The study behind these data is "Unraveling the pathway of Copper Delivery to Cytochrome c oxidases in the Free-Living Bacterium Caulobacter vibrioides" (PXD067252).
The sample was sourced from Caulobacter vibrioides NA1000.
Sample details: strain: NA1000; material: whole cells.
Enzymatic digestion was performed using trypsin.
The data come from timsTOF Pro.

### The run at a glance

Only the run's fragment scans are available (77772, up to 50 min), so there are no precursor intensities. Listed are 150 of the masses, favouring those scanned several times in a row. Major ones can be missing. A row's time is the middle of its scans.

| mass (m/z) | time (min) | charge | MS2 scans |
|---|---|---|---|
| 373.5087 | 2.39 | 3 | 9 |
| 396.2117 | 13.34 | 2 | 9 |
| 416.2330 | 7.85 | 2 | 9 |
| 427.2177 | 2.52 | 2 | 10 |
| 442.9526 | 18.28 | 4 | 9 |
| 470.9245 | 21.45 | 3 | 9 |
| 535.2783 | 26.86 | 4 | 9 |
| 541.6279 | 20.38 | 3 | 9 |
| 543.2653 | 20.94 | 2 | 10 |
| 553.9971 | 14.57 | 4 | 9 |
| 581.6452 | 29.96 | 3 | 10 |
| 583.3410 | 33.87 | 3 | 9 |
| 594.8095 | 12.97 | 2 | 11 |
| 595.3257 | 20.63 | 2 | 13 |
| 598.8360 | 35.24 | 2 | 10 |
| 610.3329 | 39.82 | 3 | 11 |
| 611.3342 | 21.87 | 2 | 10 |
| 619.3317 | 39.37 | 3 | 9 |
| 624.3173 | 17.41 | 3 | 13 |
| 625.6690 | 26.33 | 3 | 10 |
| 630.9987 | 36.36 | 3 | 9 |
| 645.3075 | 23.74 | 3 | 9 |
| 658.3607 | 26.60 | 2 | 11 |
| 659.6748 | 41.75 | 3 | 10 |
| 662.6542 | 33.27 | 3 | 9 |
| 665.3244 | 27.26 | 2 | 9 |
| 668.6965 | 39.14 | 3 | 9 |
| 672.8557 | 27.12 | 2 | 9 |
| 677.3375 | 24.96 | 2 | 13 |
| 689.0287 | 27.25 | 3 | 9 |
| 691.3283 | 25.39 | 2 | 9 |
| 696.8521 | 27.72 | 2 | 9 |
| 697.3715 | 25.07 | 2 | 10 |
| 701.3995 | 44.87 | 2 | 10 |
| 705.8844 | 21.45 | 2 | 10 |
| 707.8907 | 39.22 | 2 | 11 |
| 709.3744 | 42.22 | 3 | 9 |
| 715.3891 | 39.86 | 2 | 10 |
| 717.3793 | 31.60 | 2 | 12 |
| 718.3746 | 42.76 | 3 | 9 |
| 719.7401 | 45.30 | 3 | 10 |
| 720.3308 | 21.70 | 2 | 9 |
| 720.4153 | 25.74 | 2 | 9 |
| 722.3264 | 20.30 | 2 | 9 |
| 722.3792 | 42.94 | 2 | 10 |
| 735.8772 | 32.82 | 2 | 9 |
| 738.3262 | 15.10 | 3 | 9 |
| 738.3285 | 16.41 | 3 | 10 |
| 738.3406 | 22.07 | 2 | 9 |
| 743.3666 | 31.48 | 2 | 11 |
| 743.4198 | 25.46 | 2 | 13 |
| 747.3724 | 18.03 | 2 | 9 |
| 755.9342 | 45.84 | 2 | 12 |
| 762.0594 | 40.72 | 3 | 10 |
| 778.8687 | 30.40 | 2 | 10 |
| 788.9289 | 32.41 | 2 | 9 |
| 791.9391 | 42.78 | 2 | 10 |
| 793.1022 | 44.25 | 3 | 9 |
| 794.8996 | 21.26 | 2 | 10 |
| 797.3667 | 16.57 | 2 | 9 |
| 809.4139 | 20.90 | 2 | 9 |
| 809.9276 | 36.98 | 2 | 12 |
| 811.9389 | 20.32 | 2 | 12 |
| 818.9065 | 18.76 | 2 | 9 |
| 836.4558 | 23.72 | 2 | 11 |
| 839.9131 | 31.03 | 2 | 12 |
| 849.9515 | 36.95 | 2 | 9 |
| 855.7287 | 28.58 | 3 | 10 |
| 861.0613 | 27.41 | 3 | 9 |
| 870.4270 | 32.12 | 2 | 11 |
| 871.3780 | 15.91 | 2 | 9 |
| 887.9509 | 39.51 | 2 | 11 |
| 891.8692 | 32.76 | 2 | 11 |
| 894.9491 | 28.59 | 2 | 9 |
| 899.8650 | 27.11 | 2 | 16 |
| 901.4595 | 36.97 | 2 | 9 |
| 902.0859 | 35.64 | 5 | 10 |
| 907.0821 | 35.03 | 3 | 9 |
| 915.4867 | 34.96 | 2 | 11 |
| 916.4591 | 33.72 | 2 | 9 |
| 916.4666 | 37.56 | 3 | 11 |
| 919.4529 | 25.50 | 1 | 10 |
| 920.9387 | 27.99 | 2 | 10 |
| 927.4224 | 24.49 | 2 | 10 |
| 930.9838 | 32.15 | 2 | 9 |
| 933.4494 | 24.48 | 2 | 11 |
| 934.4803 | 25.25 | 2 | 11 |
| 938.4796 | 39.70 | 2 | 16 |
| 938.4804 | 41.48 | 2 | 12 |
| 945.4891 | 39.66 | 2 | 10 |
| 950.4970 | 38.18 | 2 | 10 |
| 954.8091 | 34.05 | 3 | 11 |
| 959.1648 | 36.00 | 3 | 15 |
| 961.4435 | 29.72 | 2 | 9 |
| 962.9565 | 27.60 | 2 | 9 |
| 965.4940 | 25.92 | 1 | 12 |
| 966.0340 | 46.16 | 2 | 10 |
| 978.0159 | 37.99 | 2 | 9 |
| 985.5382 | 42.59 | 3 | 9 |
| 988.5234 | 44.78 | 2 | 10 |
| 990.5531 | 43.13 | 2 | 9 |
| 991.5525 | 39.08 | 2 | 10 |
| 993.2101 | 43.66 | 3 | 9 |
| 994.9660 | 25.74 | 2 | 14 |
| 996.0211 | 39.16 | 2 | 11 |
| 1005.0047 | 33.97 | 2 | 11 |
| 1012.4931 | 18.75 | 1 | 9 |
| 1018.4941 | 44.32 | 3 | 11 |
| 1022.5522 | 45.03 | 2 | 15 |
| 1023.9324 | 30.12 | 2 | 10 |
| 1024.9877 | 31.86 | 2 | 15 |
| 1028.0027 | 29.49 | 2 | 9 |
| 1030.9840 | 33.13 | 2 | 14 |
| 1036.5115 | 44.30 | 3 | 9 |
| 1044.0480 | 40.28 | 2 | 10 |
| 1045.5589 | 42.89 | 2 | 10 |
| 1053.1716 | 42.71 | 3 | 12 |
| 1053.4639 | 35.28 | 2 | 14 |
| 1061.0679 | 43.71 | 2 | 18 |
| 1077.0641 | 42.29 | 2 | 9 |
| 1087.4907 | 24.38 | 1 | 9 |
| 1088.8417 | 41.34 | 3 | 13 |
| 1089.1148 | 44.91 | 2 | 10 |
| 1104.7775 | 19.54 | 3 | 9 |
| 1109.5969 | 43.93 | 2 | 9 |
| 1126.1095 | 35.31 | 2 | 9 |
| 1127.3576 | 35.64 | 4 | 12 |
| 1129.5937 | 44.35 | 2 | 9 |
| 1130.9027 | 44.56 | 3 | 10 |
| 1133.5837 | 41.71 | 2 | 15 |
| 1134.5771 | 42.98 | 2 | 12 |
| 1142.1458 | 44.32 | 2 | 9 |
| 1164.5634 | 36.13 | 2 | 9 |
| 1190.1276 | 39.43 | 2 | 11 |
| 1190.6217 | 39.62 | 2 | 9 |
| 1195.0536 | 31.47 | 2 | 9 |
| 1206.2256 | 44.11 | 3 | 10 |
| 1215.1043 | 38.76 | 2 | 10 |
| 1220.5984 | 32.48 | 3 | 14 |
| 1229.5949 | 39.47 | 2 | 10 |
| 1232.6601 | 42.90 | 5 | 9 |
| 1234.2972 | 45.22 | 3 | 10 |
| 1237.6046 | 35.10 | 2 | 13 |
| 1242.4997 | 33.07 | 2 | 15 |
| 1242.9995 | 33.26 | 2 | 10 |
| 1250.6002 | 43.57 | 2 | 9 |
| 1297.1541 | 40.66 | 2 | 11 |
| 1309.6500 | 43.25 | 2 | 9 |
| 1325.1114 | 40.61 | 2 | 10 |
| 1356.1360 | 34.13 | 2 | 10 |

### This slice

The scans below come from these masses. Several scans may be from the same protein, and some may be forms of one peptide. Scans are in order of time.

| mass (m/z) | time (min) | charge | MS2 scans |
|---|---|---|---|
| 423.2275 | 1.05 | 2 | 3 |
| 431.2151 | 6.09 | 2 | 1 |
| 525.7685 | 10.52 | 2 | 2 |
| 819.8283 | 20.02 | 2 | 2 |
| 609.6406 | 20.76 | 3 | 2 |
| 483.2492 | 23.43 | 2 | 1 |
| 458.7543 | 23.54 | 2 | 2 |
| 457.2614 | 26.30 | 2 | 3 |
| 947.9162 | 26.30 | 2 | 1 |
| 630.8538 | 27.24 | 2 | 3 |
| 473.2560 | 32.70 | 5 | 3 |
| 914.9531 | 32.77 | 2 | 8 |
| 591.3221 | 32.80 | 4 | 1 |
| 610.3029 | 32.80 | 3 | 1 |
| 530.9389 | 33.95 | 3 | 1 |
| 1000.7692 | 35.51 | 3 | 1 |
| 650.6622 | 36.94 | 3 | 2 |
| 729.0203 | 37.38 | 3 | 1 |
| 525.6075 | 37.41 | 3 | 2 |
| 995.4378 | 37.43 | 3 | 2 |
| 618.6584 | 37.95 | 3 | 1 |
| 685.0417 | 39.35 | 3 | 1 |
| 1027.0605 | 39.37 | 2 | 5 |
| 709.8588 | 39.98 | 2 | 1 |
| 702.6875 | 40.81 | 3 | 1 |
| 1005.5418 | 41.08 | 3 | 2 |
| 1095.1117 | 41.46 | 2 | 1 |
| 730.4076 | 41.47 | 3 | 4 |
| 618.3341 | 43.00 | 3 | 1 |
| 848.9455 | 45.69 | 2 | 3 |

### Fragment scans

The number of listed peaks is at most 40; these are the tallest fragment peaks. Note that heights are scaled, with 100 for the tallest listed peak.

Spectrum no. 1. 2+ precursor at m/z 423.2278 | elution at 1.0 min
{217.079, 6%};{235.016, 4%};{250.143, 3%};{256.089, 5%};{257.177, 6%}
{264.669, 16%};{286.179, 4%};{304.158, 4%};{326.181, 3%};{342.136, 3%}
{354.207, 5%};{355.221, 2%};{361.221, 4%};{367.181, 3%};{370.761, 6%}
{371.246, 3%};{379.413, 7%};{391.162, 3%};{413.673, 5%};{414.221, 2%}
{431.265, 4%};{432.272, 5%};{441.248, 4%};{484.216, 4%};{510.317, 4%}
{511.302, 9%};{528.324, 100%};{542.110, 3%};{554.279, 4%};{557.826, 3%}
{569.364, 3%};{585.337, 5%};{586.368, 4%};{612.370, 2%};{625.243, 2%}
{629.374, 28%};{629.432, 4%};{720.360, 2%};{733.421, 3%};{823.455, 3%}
Call: SETPQKR (probable, 85%)
From: tRNA-2-methylthio-N(6)-dimethylallyladenosine synthase (miaB, A0A0H3C5U7)
Identified fragments: b2 217.079, y4^2 264.669, prec-18^2 414.221, y3 431.265, y4-18 510.317, y4-17 511.302, y4 528.324, y5 629.374

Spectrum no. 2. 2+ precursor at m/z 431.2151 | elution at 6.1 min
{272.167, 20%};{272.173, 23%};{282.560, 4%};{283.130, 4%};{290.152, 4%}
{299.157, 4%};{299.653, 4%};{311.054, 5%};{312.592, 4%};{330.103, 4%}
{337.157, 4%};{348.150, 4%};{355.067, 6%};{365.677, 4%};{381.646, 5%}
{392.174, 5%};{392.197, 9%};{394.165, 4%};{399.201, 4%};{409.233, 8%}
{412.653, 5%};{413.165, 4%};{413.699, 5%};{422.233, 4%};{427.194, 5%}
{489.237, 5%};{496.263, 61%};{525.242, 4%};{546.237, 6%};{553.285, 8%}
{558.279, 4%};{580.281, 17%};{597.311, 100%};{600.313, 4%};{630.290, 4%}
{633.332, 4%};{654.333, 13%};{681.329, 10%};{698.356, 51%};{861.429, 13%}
Call: YTTSHPR (secure, 99%)
From: tRNA-2-methylthio-N(6)-dimethylallyladenosine synthase (miaB, A0A0H3C5U7)
Identified fragments: y2 272.173, y5-18^2 290.152, y5^2 299.157, b3-18 348.150, y3-17 392.197, y3 409.233, int TTSH 427.194, y4 496.263, y5-17 580.281, y5 597.311, y6-17 681.329, y6 698.356

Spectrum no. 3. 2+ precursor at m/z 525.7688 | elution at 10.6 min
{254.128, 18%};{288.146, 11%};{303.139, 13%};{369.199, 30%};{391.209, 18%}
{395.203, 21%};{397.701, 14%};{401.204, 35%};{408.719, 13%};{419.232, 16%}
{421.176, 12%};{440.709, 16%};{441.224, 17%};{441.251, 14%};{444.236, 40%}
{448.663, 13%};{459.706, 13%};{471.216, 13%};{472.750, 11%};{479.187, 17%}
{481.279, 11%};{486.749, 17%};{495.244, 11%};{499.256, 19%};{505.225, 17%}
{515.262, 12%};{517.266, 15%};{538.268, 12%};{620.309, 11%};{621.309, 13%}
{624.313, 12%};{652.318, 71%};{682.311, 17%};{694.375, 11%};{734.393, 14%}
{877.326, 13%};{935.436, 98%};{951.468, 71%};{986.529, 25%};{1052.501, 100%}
Call: VAM(ox)LNHHGR (probable, 90%)
From: Anthranilate synthase component 1 (trpE, A0A0H3C9J6)
Identified fragments: y3 369.199, y7^2 440.709, b5-64 481.279, y5 620.309, y8 951.468

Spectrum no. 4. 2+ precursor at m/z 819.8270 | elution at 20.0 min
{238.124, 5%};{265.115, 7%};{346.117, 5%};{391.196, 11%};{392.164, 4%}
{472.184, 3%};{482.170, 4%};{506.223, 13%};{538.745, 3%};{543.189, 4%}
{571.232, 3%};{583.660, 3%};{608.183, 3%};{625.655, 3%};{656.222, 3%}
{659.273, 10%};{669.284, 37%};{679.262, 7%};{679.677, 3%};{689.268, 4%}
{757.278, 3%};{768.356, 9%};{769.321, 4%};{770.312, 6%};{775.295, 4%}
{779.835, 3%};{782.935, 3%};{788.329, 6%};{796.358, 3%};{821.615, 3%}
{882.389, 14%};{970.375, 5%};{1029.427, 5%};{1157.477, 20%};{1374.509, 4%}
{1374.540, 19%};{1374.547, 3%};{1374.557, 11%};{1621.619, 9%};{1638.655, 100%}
Call: TYGC(cam)QM(ox)NVYDSER (secure, 99%)
From: tRNA-2-methylthio-N(6)-dimethylallyladenosine synthase (miaB, A0A0H3C5U7)
Identified fragments: b2 265.115, int GC(cam)Q 346.117, y3 391.196, b4 482.170, y4 506.223, y10^2 659.273, y5 669.284, y11-17^2 679.262, b6 757.278, y6 768.356, y7 882.389, b8 970.375, y8 1029.427, y9 1157.477, y11 1374.540, prec 1638.655

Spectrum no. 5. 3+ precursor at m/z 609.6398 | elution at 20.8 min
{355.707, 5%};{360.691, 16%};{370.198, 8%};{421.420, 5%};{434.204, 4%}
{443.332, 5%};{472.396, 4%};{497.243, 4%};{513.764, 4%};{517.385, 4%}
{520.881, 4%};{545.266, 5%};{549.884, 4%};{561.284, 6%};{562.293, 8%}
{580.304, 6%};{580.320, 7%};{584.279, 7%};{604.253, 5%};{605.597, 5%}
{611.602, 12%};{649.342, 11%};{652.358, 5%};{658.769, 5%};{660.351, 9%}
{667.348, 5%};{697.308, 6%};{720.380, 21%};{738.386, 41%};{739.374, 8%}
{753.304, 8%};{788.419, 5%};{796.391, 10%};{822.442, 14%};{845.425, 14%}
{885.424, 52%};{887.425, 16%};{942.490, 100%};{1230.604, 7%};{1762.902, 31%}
Call: RPGTPASAM(ox)PGQVDEAVK (probable, 90%)
From: tRNA-2-methylthio-N(6)-dimethylallyladenosine synthase (miaB, A0A0H3C5U7)
Identified fragments: b8-18^2 360.691, b9-18^2 434.204, y10^2 545.266, y5 561.284, b6 580.320, b12^2 584.279, b7-18 649.342, y6 660.351, b7 667.348, b8-18 720.380, b8 738.386, y7 788.419, y8 845.425, b9 885.424, y9 942.490

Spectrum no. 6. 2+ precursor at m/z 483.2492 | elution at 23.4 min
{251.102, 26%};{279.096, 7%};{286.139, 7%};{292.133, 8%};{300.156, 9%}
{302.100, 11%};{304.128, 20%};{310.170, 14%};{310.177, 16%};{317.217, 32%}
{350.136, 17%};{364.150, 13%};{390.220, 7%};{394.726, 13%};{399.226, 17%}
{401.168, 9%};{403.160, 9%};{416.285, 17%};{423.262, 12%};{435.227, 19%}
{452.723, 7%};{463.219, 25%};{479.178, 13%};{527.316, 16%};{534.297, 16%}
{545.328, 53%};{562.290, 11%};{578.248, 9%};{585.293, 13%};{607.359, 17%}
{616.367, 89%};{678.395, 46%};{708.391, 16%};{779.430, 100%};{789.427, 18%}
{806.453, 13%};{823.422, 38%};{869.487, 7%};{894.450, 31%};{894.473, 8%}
Call: ADYAEVVAK (secure, 99%)
From: Anthranilate synthase component 1 (trpE, A0A0H3C9J6)
Identified fragments: int DY-28 251.102, int DY 279.096, int AEV 300.156, y3 317.217, b3 350.136, int YAE 364.150, y7^2 390.220, int AEVV 399.226, b4-18 403.160, y4 416.285, int YAEV 463.219, int DYAE 479.178, y5-18 527.316, y5 545.328, y6 616.367, y7 779.430, y8 894.450

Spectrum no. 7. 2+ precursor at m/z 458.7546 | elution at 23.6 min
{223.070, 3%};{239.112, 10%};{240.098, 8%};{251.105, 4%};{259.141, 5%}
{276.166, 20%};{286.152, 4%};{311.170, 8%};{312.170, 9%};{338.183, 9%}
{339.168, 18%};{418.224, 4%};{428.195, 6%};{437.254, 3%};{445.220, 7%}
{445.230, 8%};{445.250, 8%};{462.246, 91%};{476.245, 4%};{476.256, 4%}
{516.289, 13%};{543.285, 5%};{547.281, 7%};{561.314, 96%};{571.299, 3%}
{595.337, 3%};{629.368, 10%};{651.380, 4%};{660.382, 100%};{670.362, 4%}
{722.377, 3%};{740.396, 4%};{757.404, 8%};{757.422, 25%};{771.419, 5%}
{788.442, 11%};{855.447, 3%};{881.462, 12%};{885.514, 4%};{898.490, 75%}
Call: QQVVWTR (secure, 99%)
From: Anthranilate synthase component 1 (trpE, A0A0H3C9J6)
Identified fragments: b2-18 239.112, b2-17 240.098, y2-17 259.141, y2 276.166, int VW 286.152, b3-18 338.183, b3-17 339.168, b4-18 437.254, y3-17 445.220, y3 462.246, y4 561.314, y5 660.382, y6-17 771.419, y6 788.442

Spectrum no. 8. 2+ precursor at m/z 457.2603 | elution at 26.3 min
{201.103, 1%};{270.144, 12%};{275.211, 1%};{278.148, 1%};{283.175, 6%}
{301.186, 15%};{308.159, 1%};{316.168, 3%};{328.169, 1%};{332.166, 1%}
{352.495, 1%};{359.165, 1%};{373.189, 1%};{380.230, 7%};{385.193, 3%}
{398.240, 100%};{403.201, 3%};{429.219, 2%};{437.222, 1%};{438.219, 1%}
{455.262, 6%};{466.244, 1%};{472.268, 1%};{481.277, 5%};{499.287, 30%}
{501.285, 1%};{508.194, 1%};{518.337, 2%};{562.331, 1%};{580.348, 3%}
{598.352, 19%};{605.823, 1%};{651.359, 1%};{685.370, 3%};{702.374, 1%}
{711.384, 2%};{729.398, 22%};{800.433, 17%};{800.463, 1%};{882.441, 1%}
Call: IAMVTPPGK (secure, 99%)
From: Histidinol dehydrogenase (hisD, Q9A5V1)
Identified fragments: y3-18 283.175, y3 301.186, b3 316.168, int MVT 332.166, y4-18 380.230, y4 398.240, int AMVT 403.201, int MVTP 429.219, y5-18 481.277, y5 499.287, y6-18 580.348, y6 598.352, y7-18 711.384, y7 729.398, y8 800.433

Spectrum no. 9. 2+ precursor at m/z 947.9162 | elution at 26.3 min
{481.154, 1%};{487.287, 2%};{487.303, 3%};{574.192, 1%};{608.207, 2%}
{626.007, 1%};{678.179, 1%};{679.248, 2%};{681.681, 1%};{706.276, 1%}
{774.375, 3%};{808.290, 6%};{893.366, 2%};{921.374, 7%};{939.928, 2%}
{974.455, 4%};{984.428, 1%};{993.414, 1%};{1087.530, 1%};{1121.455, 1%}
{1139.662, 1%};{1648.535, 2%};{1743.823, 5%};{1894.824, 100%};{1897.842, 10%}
Call: C(triox)RGDQAEIAEGDDIAAGR (outside chance, 35%)
From: Anthranilate synthase component 1 (trpE, A0A0H3C9J6), if the peptide is right
Identified fragments: y5 487.303, b5 608.207, b6 679.248, y8 774.375, b7 808.290, b8 921.374, y10 974.455, y11 1087.530, b10 1121.455, y17 1743.823, prec 1894.824

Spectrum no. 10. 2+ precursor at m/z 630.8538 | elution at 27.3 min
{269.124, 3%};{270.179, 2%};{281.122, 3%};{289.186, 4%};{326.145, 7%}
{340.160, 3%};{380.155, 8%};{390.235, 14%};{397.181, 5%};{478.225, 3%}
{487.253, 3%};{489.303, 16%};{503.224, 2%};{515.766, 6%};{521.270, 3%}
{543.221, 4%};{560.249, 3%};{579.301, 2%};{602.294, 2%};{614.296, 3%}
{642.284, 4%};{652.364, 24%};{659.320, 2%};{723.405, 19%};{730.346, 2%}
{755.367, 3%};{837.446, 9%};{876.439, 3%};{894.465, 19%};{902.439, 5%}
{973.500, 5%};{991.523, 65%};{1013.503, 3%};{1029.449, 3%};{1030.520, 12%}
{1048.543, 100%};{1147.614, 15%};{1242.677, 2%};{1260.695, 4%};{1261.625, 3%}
Call: IVGPGNAYVTAAK (secure, 99%)
From: Histidinol dehydrogenase (hisD, Q9A5V1)
Identified fragments: int PGN 269.124, b3 270.179, y3 289.186, int GPGN 326.145, int PGNA 340.160, y4 390.235, y5 489.303, int PGNAY 503.224, y11-18^2 515.766, b6-17 521.270, int PGNAYV 602.294, y6 652.364, y7 723.405, b8-17 755.367, y8 837.446, y9 894.465, y10 991.523, y11 1048.543, y12 1147.614, prec 1260.695

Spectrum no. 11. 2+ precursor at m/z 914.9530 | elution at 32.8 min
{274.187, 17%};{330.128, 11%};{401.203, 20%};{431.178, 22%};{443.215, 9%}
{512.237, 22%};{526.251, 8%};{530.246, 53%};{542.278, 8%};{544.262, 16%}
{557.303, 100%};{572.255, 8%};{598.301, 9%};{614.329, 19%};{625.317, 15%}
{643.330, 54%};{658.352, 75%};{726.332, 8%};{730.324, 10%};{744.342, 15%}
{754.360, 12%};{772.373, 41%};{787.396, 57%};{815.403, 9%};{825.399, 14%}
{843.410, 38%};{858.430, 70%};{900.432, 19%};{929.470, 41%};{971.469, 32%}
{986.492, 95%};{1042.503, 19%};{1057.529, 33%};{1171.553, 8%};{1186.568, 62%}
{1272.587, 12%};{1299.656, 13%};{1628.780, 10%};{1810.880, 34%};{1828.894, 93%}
Call: VTAEEIEAGAAETPADVR (secure, 99%)
From: Histidinol dehydrogenase (hisD, Q9A5V1)
Identified fragments: y2 274.187, int AEE 330.128, b4 401.203, int TAEE 431.178, int AEEI 443.215, b5-18 512.237, b5 530.246, y5 557.303, b6-18 625.317, b6 643.330, y6 658.352, b7-18 754.360, b7 772.373, y7 787.396, b8-18 825.399, b8 843.410, y8 858.430, b9 900.432, y9 929.470, b10 971.469, y10 986.492, b11 1042.503, y11 1057.529, b12 1171.553, y12 1186.568, b13 1272.587, y13 1299.656, y16 1628.780, prec 1828.894

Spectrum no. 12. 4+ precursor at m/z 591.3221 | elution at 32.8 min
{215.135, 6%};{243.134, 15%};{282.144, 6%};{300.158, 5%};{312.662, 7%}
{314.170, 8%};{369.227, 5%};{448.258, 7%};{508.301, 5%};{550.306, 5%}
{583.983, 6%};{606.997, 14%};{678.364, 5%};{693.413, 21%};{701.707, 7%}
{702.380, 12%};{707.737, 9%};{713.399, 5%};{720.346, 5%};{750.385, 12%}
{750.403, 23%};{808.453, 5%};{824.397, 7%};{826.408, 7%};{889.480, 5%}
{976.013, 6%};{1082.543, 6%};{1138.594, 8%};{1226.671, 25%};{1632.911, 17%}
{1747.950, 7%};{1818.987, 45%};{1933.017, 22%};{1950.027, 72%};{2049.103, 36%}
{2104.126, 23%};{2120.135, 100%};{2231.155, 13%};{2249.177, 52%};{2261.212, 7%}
Call: IEAVMADLHRPLAHDAPRPPR (secure, 99%)
From: Anthranilate synthase component 1 (trpE, A0A0H3C9J6)
Identified fragments: a2 215.135, b2 243.134, int EAV-18 282.144, int EAV 300.158, b3 314.170, y3 369.227, y4-17 508.301, y16^3 606.997, y6 693.413, y20^3 750.403, y7 808.453, b15-18^2 826.408, y11 1226.671, y14 1632.911, y15 1747.950, y16 1818.987, y17-17 1933.017, y17 1950.027, y18 2049.103, y19 2120.135, y20-18 2231.155, y20 2249.177

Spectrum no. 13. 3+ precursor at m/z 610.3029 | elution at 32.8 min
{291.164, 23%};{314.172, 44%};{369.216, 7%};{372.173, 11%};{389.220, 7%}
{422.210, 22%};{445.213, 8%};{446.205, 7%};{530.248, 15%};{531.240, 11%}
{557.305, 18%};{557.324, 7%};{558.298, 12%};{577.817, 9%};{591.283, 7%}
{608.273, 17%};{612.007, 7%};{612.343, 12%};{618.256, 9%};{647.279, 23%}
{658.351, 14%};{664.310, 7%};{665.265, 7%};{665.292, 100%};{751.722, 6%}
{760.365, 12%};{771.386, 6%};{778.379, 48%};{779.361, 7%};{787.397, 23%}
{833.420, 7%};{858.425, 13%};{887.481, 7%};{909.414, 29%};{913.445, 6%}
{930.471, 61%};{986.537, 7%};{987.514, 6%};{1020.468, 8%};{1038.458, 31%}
The same neutral mass as scan 11, at another charge and at about the same time. Recurring here: scan 11's b5, y5, y6, y7 and y8.
Call: VTAEEIEAGAAETPADVR (probable, 90%)
From: Histidinol dehydrogenase (hisD, Q9A5V1)
Identified fragments: y3 389.220, b5 530.248, y5 557.305, y6 658.351, y15^2 779.361, y7 787.397, y8 858.425

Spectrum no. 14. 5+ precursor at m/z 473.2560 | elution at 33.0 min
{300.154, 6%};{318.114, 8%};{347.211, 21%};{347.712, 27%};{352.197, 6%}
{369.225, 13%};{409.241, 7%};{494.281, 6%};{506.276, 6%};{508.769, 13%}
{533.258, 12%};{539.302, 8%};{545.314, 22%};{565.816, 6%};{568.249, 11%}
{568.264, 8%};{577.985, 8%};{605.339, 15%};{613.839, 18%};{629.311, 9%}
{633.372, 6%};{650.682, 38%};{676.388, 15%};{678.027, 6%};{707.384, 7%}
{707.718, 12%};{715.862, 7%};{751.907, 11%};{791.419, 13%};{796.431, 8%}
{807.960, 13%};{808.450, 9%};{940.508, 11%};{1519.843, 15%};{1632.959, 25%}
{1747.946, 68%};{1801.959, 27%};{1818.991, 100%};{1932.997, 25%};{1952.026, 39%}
The same neutral mass as scan 12, at another charge and at about the same time. Shared peaks include scan 12's y3, y7, y15 and y16.
Call: IEAVMADLHRPLAHDAPRPPR (secure, 99%)
From: Anthranilate synthase component 1 (trpE, A0A0H3C9J6)
Identified fragments: int EAV 300.154, int MAD 318.114, y6^2 347.211, y3-17 352.197, y3 369.225, y9^2 508.769, y11-17^2 605.339, y11^2 613.839, y17^3 650.682, y6-17 676.388, y19^3 707.384, y19^3 iso1 707.718, y13-17^2 751.907, y7-17 791.419, y14-18^2 807.960, y7 808.450, y13 1519.843, y15 1747.946, y16-17 1801.959, y16 1818.991, y17-17 1932.997

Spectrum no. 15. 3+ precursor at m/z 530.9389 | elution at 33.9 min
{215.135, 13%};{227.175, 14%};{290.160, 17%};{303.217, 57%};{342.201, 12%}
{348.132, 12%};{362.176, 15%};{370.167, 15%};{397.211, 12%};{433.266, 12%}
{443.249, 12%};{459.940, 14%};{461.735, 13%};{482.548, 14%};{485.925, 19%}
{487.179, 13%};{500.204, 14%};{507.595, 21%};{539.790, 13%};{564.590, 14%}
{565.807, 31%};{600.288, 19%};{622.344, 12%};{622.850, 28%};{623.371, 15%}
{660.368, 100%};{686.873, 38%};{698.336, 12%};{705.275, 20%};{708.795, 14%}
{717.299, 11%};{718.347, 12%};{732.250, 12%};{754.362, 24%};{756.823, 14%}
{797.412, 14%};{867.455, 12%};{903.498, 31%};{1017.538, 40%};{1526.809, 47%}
Call: AM(ox)EIIDELEVEKR (secure, 99%)
From: Anthranilate synthase component 1 (trpE, A0A0H3C9J6)
Identified fragments: y2 303.217, int IID 342.201, b4-64 397.211, y9^2 565.807, y10^2 622.344, y5 660.368, y11^2 686.873, b7-64 754.362, y8 1017.538

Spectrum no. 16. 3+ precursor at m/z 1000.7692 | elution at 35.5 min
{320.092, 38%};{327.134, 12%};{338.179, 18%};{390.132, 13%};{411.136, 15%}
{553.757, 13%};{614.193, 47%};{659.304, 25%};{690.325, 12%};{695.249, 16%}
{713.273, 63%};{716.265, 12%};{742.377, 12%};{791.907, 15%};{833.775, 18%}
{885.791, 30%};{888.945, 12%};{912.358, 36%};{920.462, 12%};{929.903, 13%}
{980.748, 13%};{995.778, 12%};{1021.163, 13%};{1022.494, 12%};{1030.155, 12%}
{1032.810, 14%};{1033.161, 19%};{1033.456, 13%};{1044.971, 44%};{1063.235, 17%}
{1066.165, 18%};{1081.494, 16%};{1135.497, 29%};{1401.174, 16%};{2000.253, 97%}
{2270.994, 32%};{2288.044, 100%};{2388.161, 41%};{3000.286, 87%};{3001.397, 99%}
Call: DGM(ox)MYVQAGGGIVADSDPDAEYDETLHK (uncertain, 60%)
From: Anthranilate synthase component 1 (trpE, A0A0H3C9J6), if the peptide is right
Identified fragments: b3 320.092, b5 614.193, y11^2 659.304, b6-18 695.249, b6 713.273, y6 742.377, b8 912.358, y20^2 1044.971, y22-18^2 1135.497, y22-17 2270.994, y22 2288.044, prec 3000.286

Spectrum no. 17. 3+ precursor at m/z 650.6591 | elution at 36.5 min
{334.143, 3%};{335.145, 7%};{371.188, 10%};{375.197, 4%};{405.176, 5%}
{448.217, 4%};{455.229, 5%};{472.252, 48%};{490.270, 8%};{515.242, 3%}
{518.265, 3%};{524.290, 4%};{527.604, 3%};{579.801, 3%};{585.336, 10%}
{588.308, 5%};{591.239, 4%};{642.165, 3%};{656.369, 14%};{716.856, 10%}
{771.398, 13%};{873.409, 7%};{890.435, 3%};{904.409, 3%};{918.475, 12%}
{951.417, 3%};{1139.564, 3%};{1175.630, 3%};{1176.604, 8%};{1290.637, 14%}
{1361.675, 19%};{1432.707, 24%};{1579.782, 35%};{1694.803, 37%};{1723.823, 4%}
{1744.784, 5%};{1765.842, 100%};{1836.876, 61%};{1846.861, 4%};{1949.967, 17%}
Call: LAADFAADEKFDALPAER (secure, 99%)
From: tRNA-2-methylthio-N(6)-dimethylallyladenosine synthase (miaB, A0A0H3C5U7)
Identified fragments: int ADF 334.143, b4 371.188, y3 375.197, int AADF 405.176, y4-17 455.229, y4 472.252, a5 490.270, b5 518.265, y10-17^2 579.801, y5 585.336, y10^2 588.308, y6 656.369, y13^2 716.856, y7 771.398, b9 904.409, y8 918.475, y11 1290.637, y12 1361.675, y13 1432.707, y14 1579.782, y15 1694.803, y16 1765.842, y17 1836.876, prec 1949.967

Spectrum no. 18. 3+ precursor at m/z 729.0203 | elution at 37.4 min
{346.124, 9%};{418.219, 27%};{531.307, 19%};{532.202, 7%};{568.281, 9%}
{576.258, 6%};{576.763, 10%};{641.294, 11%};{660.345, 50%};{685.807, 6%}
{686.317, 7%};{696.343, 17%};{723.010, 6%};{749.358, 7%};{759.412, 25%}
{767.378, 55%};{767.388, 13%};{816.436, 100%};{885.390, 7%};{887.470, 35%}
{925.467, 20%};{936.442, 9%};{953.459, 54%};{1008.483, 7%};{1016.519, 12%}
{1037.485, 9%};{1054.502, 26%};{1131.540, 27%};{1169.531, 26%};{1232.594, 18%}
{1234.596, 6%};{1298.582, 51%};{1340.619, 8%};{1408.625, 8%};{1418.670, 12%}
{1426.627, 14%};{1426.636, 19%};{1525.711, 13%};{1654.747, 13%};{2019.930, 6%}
Call: QRPADQAWTDEAGVELGWR (secure, 99%)
From: Histidinol dehydrogenase (hisD, Q9A5V1)
Identified fragments: int TDE 346.124, y3 418.219, y4 531.307, int WTDE 532.202, b5 568.281, b10-18^2 576.258, b10-17^2 576.763, y5 660.345, b6 696.343, prec-18^3 723.010, b7-18 749.358, y6 759.412, b7 767.378, y7 816.436, y8 887.470, a8 925.467, b8-17 936.442, b8 953.459, y9 1016.519, b9-17 1037.485, b9 1054.502, y10 1131.540, b10 1169.531, y11 1232.594, b11 1298.582, b13-18 1408.625, y12 1418.670, b13 1426.636, b14 1525.711, b15 1654.747

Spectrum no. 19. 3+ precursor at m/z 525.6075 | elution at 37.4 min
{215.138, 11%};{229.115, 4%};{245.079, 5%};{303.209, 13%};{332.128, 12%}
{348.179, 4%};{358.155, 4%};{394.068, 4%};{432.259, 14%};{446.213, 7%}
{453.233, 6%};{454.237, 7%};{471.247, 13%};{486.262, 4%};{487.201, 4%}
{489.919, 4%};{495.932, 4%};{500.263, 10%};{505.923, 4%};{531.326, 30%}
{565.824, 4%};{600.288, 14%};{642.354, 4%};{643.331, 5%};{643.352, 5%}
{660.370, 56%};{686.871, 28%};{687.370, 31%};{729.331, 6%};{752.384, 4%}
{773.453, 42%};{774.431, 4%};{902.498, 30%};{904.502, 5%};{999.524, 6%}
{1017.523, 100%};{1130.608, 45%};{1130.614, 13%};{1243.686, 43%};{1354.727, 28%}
Against scan 15, this peptide measures about 15.99 Da lighter. Recurring here: scan 15's y5, y8 and y11^2.
Call: AMEIIDELEVEKR (secure, 99%)
From: Anthranilate synthase component 1 (trpE, A0A0H3C9J6)
Identified fragments: int DE 245.079, b3 332.128, y3 432.259, int EIID 471.247, int DELE 487.201, y8-18^2 500.263, y4 531.326, y5-18 642.354, y5 660.370, y11^2 686.871, y11^2 iso1 687.370, y12^2 752.384, y6 773.453, y7 902.498, y8 1017.523, y9 1130.608, y10 1243.686, y11-18 1354.727

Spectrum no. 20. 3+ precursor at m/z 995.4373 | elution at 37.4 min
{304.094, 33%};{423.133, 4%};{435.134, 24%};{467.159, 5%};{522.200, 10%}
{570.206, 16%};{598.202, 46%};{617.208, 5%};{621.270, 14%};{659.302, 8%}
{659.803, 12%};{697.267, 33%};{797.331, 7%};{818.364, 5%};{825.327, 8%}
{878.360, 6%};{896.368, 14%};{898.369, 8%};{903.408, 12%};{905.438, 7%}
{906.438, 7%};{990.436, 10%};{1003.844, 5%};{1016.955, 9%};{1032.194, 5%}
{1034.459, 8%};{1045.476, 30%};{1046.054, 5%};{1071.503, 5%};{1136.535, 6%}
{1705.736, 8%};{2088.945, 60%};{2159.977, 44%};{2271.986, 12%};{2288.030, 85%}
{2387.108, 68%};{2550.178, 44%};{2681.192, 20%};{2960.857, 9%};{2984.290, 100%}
Call: DGMMYVQAGGGIVADSDPDAEYDETLHK (probable, 90%)
From: Anthranilate synthase component 1 (trpE, A0A0H3C9J6)
Identified fragments: b3 304.094, b4 435.134, a5 570.206, b5 598.202, y11^2 659.302, y11^2 iso1 659.803, b6 697.267, a7 797.331, b7 825.327, b8-18 878.360, b8 896.368, y7 905.438, y7 iso1 906.438, y21-18^2 1071.503, y15 1705.736, y20 2088.945, y21 2159.977, y22 2288.030, y23 2387.108, y24 2550.178, y25 2681.192, prec 2984.290

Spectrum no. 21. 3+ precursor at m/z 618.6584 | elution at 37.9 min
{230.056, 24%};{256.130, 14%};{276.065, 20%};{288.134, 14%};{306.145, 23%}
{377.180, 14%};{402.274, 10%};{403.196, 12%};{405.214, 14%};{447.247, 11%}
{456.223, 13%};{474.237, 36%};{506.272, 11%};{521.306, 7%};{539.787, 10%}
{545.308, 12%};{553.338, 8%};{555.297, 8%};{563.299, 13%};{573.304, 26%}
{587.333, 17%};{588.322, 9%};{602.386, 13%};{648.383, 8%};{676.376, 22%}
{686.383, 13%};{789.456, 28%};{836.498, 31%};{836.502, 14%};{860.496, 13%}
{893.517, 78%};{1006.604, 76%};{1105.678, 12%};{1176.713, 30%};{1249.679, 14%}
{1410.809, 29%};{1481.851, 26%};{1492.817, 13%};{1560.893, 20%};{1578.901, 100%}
Call: C(cam)DPASFAVLGPHTVALAK (secure, 99%)
From: Histidinol dehydrogenase (hisD, Q9A5V1)
Identified fragments: int PAS 256.130, b2 276.065, int ASF-18 288.134, int ASF 306.145, int ASFA 377.180, y4 402.274, int PASF 403.196, int SFAV 405.214, int PASFA 474.237, int PHTVA 506.272, y11^2 553.338, int PASFAV 573.304, y6 602.386, y8 836.498, y9 893.517, y10 1006.604, y11 1105.678, y12 1176.713, y14 1410.809, y15 1481.851, y16-18 1560.893, y16 1578.901

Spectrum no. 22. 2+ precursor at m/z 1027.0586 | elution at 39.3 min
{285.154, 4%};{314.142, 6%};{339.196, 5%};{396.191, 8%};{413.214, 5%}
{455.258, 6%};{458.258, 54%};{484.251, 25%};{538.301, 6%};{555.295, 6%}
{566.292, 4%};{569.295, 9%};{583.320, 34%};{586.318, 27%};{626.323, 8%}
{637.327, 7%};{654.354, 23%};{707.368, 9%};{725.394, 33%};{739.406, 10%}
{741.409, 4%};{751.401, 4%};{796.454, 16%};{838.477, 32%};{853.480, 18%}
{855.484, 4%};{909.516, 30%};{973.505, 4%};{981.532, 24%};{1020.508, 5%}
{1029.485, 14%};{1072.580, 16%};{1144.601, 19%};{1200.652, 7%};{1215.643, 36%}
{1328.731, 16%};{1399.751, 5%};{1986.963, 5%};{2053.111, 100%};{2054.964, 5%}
Call: VGGAQAVAALAYGAGPIQPVDK (secure, 99%)
From: Histidinol dehydrogenase (hisD, Q9A5V1)
Identified fragments: b4 285.154, b5-17 396.191, b5 413.214, y4 458.258, b6 484.251, b7-17 566.292, y5-17 569.295, b7 583.320, y5 586.318, b8-17 637.327, b8 654.354, b9 725.394, y7 796.454, b10 838.477, y8 853.480, b11 909.516, y10 981.532, b12 1072.580, y11 1144.601, b14 1200.652, y12 1215.643, y13 1328.731, y14 1399.751, prec 2053.111

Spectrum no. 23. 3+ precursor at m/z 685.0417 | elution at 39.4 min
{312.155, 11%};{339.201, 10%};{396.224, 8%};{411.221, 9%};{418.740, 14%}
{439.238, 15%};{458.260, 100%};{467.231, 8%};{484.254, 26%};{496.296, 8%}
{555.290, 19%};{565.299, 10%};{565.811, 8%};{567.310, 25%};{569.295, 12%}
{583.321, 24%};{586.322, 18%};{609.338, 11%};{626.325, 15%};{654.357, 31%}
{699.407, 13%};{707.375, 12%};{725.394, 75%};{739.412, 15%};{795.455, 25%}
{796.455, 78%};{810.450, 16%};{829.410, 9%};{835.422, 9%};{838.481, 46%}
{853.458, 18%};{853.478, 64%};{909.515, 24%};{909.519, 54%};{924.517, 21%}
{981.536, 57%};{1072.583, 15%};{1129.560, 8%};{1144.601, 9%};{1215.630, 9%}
Same neutral mass as scan 22, in a different charge state and at about the same time. Shared peaks include scan 22's b12, y4, y5, y7, y8, y10, y11 and y12.
Call: VGGAQAVAALAYGAGPIQPVDK (secure, 99%)
From: Histidinol dehydrogenase (hisD, Q9A5V1)
Identified fragments: int PVD 312.155, int PIQ 339.201, int GPIQ 396.224, y4 458.260, b6-17 467.231, b6 484.254, y5-17 569.295, b7 583.321, y5 586.322, b8 654.357, y6 699.407, b9 725.394, y7 796.455, b10 838.481, y8 853.478, b11 909.515, y9 924.517, y10 981.536, b12 1072.583, y11 1144.601, y12 1215.630

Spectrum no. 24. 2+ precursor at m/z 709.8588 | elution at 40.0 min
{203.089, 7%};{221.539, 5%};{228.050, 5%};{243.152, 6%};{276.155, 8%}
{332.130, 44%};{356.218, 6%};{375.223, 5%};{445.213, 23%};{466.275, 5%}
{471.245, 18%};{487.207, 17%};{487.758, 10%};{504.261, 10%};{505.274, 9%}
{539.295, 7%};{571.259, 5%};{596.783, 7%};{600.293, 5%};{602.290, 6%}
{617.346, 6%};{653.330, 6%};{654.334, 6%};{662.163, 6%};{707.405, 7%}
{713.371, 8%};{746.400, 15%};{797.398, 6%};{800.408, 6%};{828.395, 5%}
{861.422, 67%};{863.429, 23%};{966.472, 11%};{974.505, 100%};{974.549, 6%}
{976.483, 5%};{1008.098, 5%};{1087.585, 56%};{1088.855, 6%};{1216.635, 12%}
Against scan 19, this peptide measures about 156.10 Da lighter. Recurring here: that scan's b3. Moved by the same mass: that scan's y3 to 276.155 (y2 here), y4 to 375.223 (y3 here), y5 to 504.261 (y4 here), y6 to 617.346 (y5 here), y7 to 746.400 (y6 here).
Call: AMEIIDELEVEK (secure, 99%)
From: Anthranilate synthase component 1 (trpE, A0A0H3C9J6)
Identified fragments: b2 203.089, y2 276.155, b3 332.130, int EII 356.218, y3 375.223, b4 445.213, int EIID 471.245, int DELE 487.207, y8^2 487.758, y4 504.261, y5 617.346, y6 746.400, y7 861.422, y8 974.505, y9 1087.585, y10 1216.635

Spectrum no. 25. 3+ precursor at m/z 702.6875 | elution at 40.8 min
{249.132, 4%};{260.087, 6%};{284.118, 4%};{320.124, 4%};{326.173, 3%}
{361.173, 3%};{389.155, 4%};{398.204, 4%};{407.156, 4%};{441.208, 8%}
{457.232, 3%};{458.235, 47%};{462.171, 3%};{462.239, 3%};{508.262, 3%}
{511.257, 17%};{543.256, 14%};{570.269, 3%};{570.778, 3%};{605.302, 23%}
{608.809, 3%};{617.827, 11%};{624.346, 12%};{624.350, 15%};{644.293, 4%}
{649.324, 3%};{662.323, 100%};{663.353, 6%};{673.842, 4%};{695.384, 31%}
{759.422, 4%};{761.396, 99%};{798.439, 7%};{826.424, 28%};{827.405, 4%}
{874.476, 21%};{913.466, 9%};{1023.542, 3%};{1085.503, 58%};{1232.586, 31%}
Call: AARPDIAMSGDFIVGFPGER (secure, 99%)
From: tRNA-2-methylthio-N(6)-dimethylallyladenosine synthase (miaB, A0A0H3C5U7)
Identified fragments: int SGD 260.087, int GDF 320.124, int PDI 326.173, int SGDF 407.156, y4-17 441.208, b9^2 457.232, y4 458.235, b5 511.257, b11^2 543.256, y5 605.302, b6 624.346, y6 662.323, b7 695.384, y7 761.396, b8 826.424, y8 874.476, b9 913.466, b11 1085.503, b12 1232.586

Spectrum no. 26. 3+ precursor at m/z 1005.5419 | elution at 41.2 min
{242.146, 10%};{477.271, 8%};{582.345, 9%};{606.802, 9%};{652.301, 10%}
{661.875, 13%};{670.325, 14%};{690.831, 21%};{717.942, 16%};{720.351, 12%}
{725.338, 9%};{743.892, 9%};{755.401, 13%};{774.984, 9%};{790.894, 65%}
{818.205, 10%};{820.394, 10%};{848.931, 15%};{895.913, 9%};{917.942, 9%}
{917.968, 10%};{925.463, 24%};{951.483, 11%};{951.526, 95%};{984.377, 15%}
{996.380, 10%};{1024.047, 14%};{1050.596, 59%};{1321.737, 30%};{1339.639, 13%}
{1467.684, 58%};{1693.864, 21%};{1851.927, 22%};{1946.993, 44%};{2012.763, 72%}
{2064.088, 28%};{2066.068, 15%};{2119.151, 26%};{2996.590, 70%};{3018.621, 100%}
Call: SPYLQAVHAEGGEQLIGTIVPVHIESAAK (probable, 90%)
From: tRNA-2-methylthio-N(6)-dimethylallyladenosine synthase (miaB, A0A0H3C5U7)
Identified fragments: y11^2 582.345, b13^2 670.325, b14-18^2 725.338, y7 755.401, b15^2 790.894, b18-17^2 917.942, y9 951.526, b20-17^2 1024.047, y10 1050.596, y13 1321.737, b13 1339.639, b14 1467.684, b16 1693.864, b18 1851.927, b19-18 1946.993, b20 2064.088, y21 2119.151

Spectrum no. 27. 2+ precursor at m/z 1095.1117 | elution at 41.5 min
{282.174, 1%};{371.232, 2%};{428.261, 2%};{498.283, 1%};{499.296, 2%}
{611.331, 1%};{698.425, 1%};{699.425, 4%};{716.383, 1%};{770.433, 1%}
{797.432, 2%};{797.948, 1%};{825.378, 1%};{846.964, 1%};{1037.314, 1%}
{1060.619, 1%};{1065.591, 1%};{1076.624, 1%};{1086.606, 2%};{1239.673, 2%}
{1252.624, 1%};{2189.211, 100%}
Call: AVDLVVGPQAYHQLPELIAR (uncertain, 60%)
From: tRNA-2-methylthio-N(6)-dimethylallyladenosine synthase (miaB, A0A0H3C5U7), if the peptide is right
Identified fragments: b5 498.283, y10-18^2 611.331, y6 698.425, y9 1076.624, prec-17^2 1086.606, y10 1239.673, prec 2189.211

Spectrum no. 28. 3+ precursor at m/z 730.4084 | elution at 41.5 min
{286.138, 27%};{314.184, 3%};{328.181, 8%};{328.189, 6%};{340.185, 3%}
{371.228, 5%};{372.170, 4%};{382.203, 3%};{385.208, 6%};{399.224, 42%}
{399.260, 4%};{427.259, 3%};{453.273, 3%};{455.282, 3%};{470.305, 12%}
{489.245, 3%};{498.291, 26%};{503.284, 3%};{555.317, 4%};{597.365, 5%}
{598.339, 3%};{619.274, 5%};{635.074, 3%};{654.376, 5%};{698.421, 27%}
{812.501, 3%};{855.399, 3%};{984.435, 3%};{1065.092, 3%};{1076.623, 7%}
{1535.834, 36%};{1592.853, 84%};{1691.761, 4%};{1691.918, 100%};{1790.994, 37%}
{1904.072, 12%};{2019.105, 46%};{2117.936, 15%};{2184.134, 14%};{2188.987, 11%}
Call: AVDLVVGPQAYHQLPELIAR (probable, 90%)
From: tRNA-2-methylthio-N(6)-dimethylallyladenosine synthase (miaB, A0A0H3C5U7)
Identified fragments: b3 286.138, int VDL 328.189, int LPE 340.185, a4 371.228, int AYH 372.170, b4 399.224, int LPEL 453.273, b5 498.291, b6 597.365, b7 654.376, y6 698.421, y9 1076.623, y13 1535.834, y14 1592.853, y15 1691.918, y16 1790.994, y17 1904.072, y18 2019.105

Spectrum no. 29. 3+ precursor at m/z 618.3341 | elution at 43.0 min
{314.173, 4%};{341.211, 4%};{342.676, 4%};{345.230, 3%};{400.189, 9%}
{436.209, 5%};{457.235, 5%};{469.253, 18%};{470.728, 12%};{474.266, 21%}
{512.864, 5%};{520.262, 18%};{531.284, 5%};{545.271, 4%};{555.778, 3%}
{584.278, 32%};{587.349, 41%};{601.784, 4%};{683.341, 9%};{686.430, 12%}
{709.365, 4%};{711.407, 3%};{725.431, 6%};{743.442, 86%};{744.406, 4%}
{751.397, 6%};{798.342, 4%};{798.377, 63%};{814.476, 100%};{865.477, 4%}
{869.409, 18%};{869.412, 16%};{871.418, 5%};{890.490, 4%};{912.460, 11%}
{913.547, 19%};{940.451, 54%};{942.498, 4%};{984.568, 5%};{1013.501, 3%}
Call: RGSPADVDAAVAGVLEAVR (secure, 99%)
From: Histidinol dehydrogenase (hisD, Q9A5V1)
Identified fragments: int LEA 314.173, y3 345.230, y4-17 457.235, b5 469.253, b10^2 470.728, y4 474.266, b11^2 520.262, b12^2 555.778, b6 584.278, y5 587.349, b7 683.341, y6 686.430, y7-18 725.431, y7 743.442, b8 798.377, y8 814.476, b9 869.412, a10 912.460, y9 913.547, b10 940.451, y10 984.568

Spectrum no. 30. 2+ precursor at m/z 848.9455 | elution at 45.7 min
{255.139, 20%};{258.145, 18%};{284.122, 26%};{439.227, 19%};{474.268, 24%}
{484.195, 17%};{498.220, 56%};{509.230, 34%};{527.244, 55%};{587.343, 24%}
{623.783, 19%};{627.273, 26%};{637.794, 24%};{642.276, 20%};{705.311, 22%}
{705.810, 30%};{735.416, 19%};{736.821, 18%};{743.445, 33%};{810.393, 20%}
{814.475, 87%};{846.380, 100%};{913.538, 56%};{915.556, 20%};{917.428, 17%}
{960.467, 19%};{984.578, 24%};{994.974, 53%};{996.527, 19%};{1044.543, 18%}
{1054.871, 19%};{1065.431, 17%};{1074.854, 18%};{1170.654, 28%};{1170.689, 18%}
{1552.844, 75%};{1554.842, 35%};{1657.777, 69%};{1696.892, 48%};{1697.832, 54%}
Compared with scan 29, the neutral mass is about 156.10 Da lighter. Recurring here: that scan's y4, y5, y7, y8, y9 and y10. Moved by the same mass: that scan's b7 to 527.244 (b6 here), b8 to 642.276 (b7 here).
Call: GSPADVDAAVAGVLEAVR (secure, 99%)
From: Histidinol dehydrogenase (hisD, Q9A5V1)
Identified fragments: int PAD 284.122, y4 474.268, int PADVD 498.220, b6-18 509.230, b6 527.244, y5 587.343, b7 642.276, y7 743.445, y8 814.475, y9 913.538, y10 984.578, y12 1170.654, y16 1552.844, prec 1696.892

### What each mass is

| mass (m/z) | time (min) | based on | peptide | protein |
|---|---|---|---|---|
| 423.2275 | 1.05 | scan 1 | SETPQKR | miaB |
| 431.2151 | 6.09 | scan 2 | YTTSHPR | miaB |
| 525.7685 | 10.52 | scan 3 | VAM(ox)LNHHGR | trpE |
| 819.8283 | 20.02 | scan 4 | TYGC(cam)QM(ox)NVYDSER | miaB |
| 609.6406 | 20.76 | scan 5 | RPGTPASAM(ox)PGQVDEAVK | miaB |
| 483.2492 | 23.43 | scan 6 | ADYAEVVAK | trpE |
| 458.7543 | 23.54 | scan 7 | QQVVWTR | trpE |
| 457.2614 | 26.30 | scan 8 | IAMVTPPGK | hisD |
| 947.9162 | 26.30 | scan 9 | C(triox)RGDQAEIAEGDDIAAGR (only a guess) | trpE, if the peptide is right |
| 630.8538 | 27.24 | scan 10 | IVGPGNAYVTAAK | hisD |
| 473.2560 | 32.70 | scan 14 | IEAVMADLHRPLAHDAPRPPR | trpE |
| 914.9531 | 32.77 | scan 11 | VTAEEIEAGAAETPADVR | hisD |
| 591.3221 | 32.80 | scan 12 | IEAVMADLHRPLAHDAPRPPR | trpE |
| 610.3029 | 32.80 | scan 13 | VTAEEIEAGAAETPADVR | hisD |
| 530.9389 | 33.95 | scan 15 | AM(ox)EIIDELEVEKR | trpE |
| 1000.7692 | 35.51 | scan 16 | DGM(ox)MYVQAGGGIVADSDPDAEYDETLHK (uncertain) | trpE, if the peptide is right |
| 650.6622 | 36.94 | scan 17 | LAADFAADEKFDALPAER | miaB |
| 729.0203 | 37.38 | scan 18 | QRPADQAWTDEAGVELGWR | hisD |
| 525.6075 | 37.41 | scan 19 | AMEIIDELEVEKR | trpE |
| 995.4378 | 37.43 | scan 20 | DGMMYVQAGGGIVADSDPDAEYDETLHK | trpE |
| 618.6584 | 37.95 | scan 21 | C(cam)DPASFAVLGPHTVALAK | hisD |
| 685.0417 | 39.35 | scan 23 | VGGAQAVAALAYGAGPIQPVDK | hisD |
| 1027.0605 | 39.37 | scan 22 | VGGAQAVAALAYGAGPIQPVDK | hisD |
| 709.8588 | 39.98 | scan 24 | AMEIIDELEVEK | trpE |
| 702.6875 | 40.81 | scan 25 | AARPDIAMSGDFIVGFPGER | miaB |
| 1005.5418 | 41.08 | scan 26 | SPYLQAVHAEGGEQLIGTIVPVHIESAAK | miaB |
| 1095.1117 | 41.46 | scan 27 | AVDLVVGPQAYHQLPELIAR (uncertain) | miaB, if the peptide is right |
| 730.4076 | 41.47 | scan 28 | AVDLVVGPQAYHQLPELIAR | miaB |
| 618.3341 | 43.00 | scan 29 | RGSPADVDAAVAGVLEAVR | hisD |
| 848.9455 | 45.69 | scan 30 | GSPADVDAAVAGVLEAVR | hisD |

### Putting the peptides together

- Scans 1, 2, 4, 5, 17, 25, 26 and 28: 8 peptides of tRNA-2-methylthio-N(6)-dimethylallyladenosine synthase (miaB, A0A0H3C5U7). These scans cover residues 2-8, 13-25, 105-124, 133-150, 239-245, 298-317, 344-361 and 406-434 of its 448 residues. Scan 27 may belong here too.
- Scans 3, 6, 7, 12, 14, 15, 19, 20 and 24: 7 peptides of Anthranilate synthase component 1 (trpE, A0A0H3C9J6). These scans cover residues 19-25, 197-217, 229-237, 355-363, 429-441 and 471-498 of its 513 residues. Scans 9 and 16 may belong here too.
- Scans 8, 10, 11, 13, 18, 21, 22, 23, 29 and 30: 8 peptides of Histidinol dehydrogenase (hisD, Q9A5V1). These scans cover residues 23-41, 67-84, 101-119, 156-164, 184-218 and 392-409 of its 428 residues.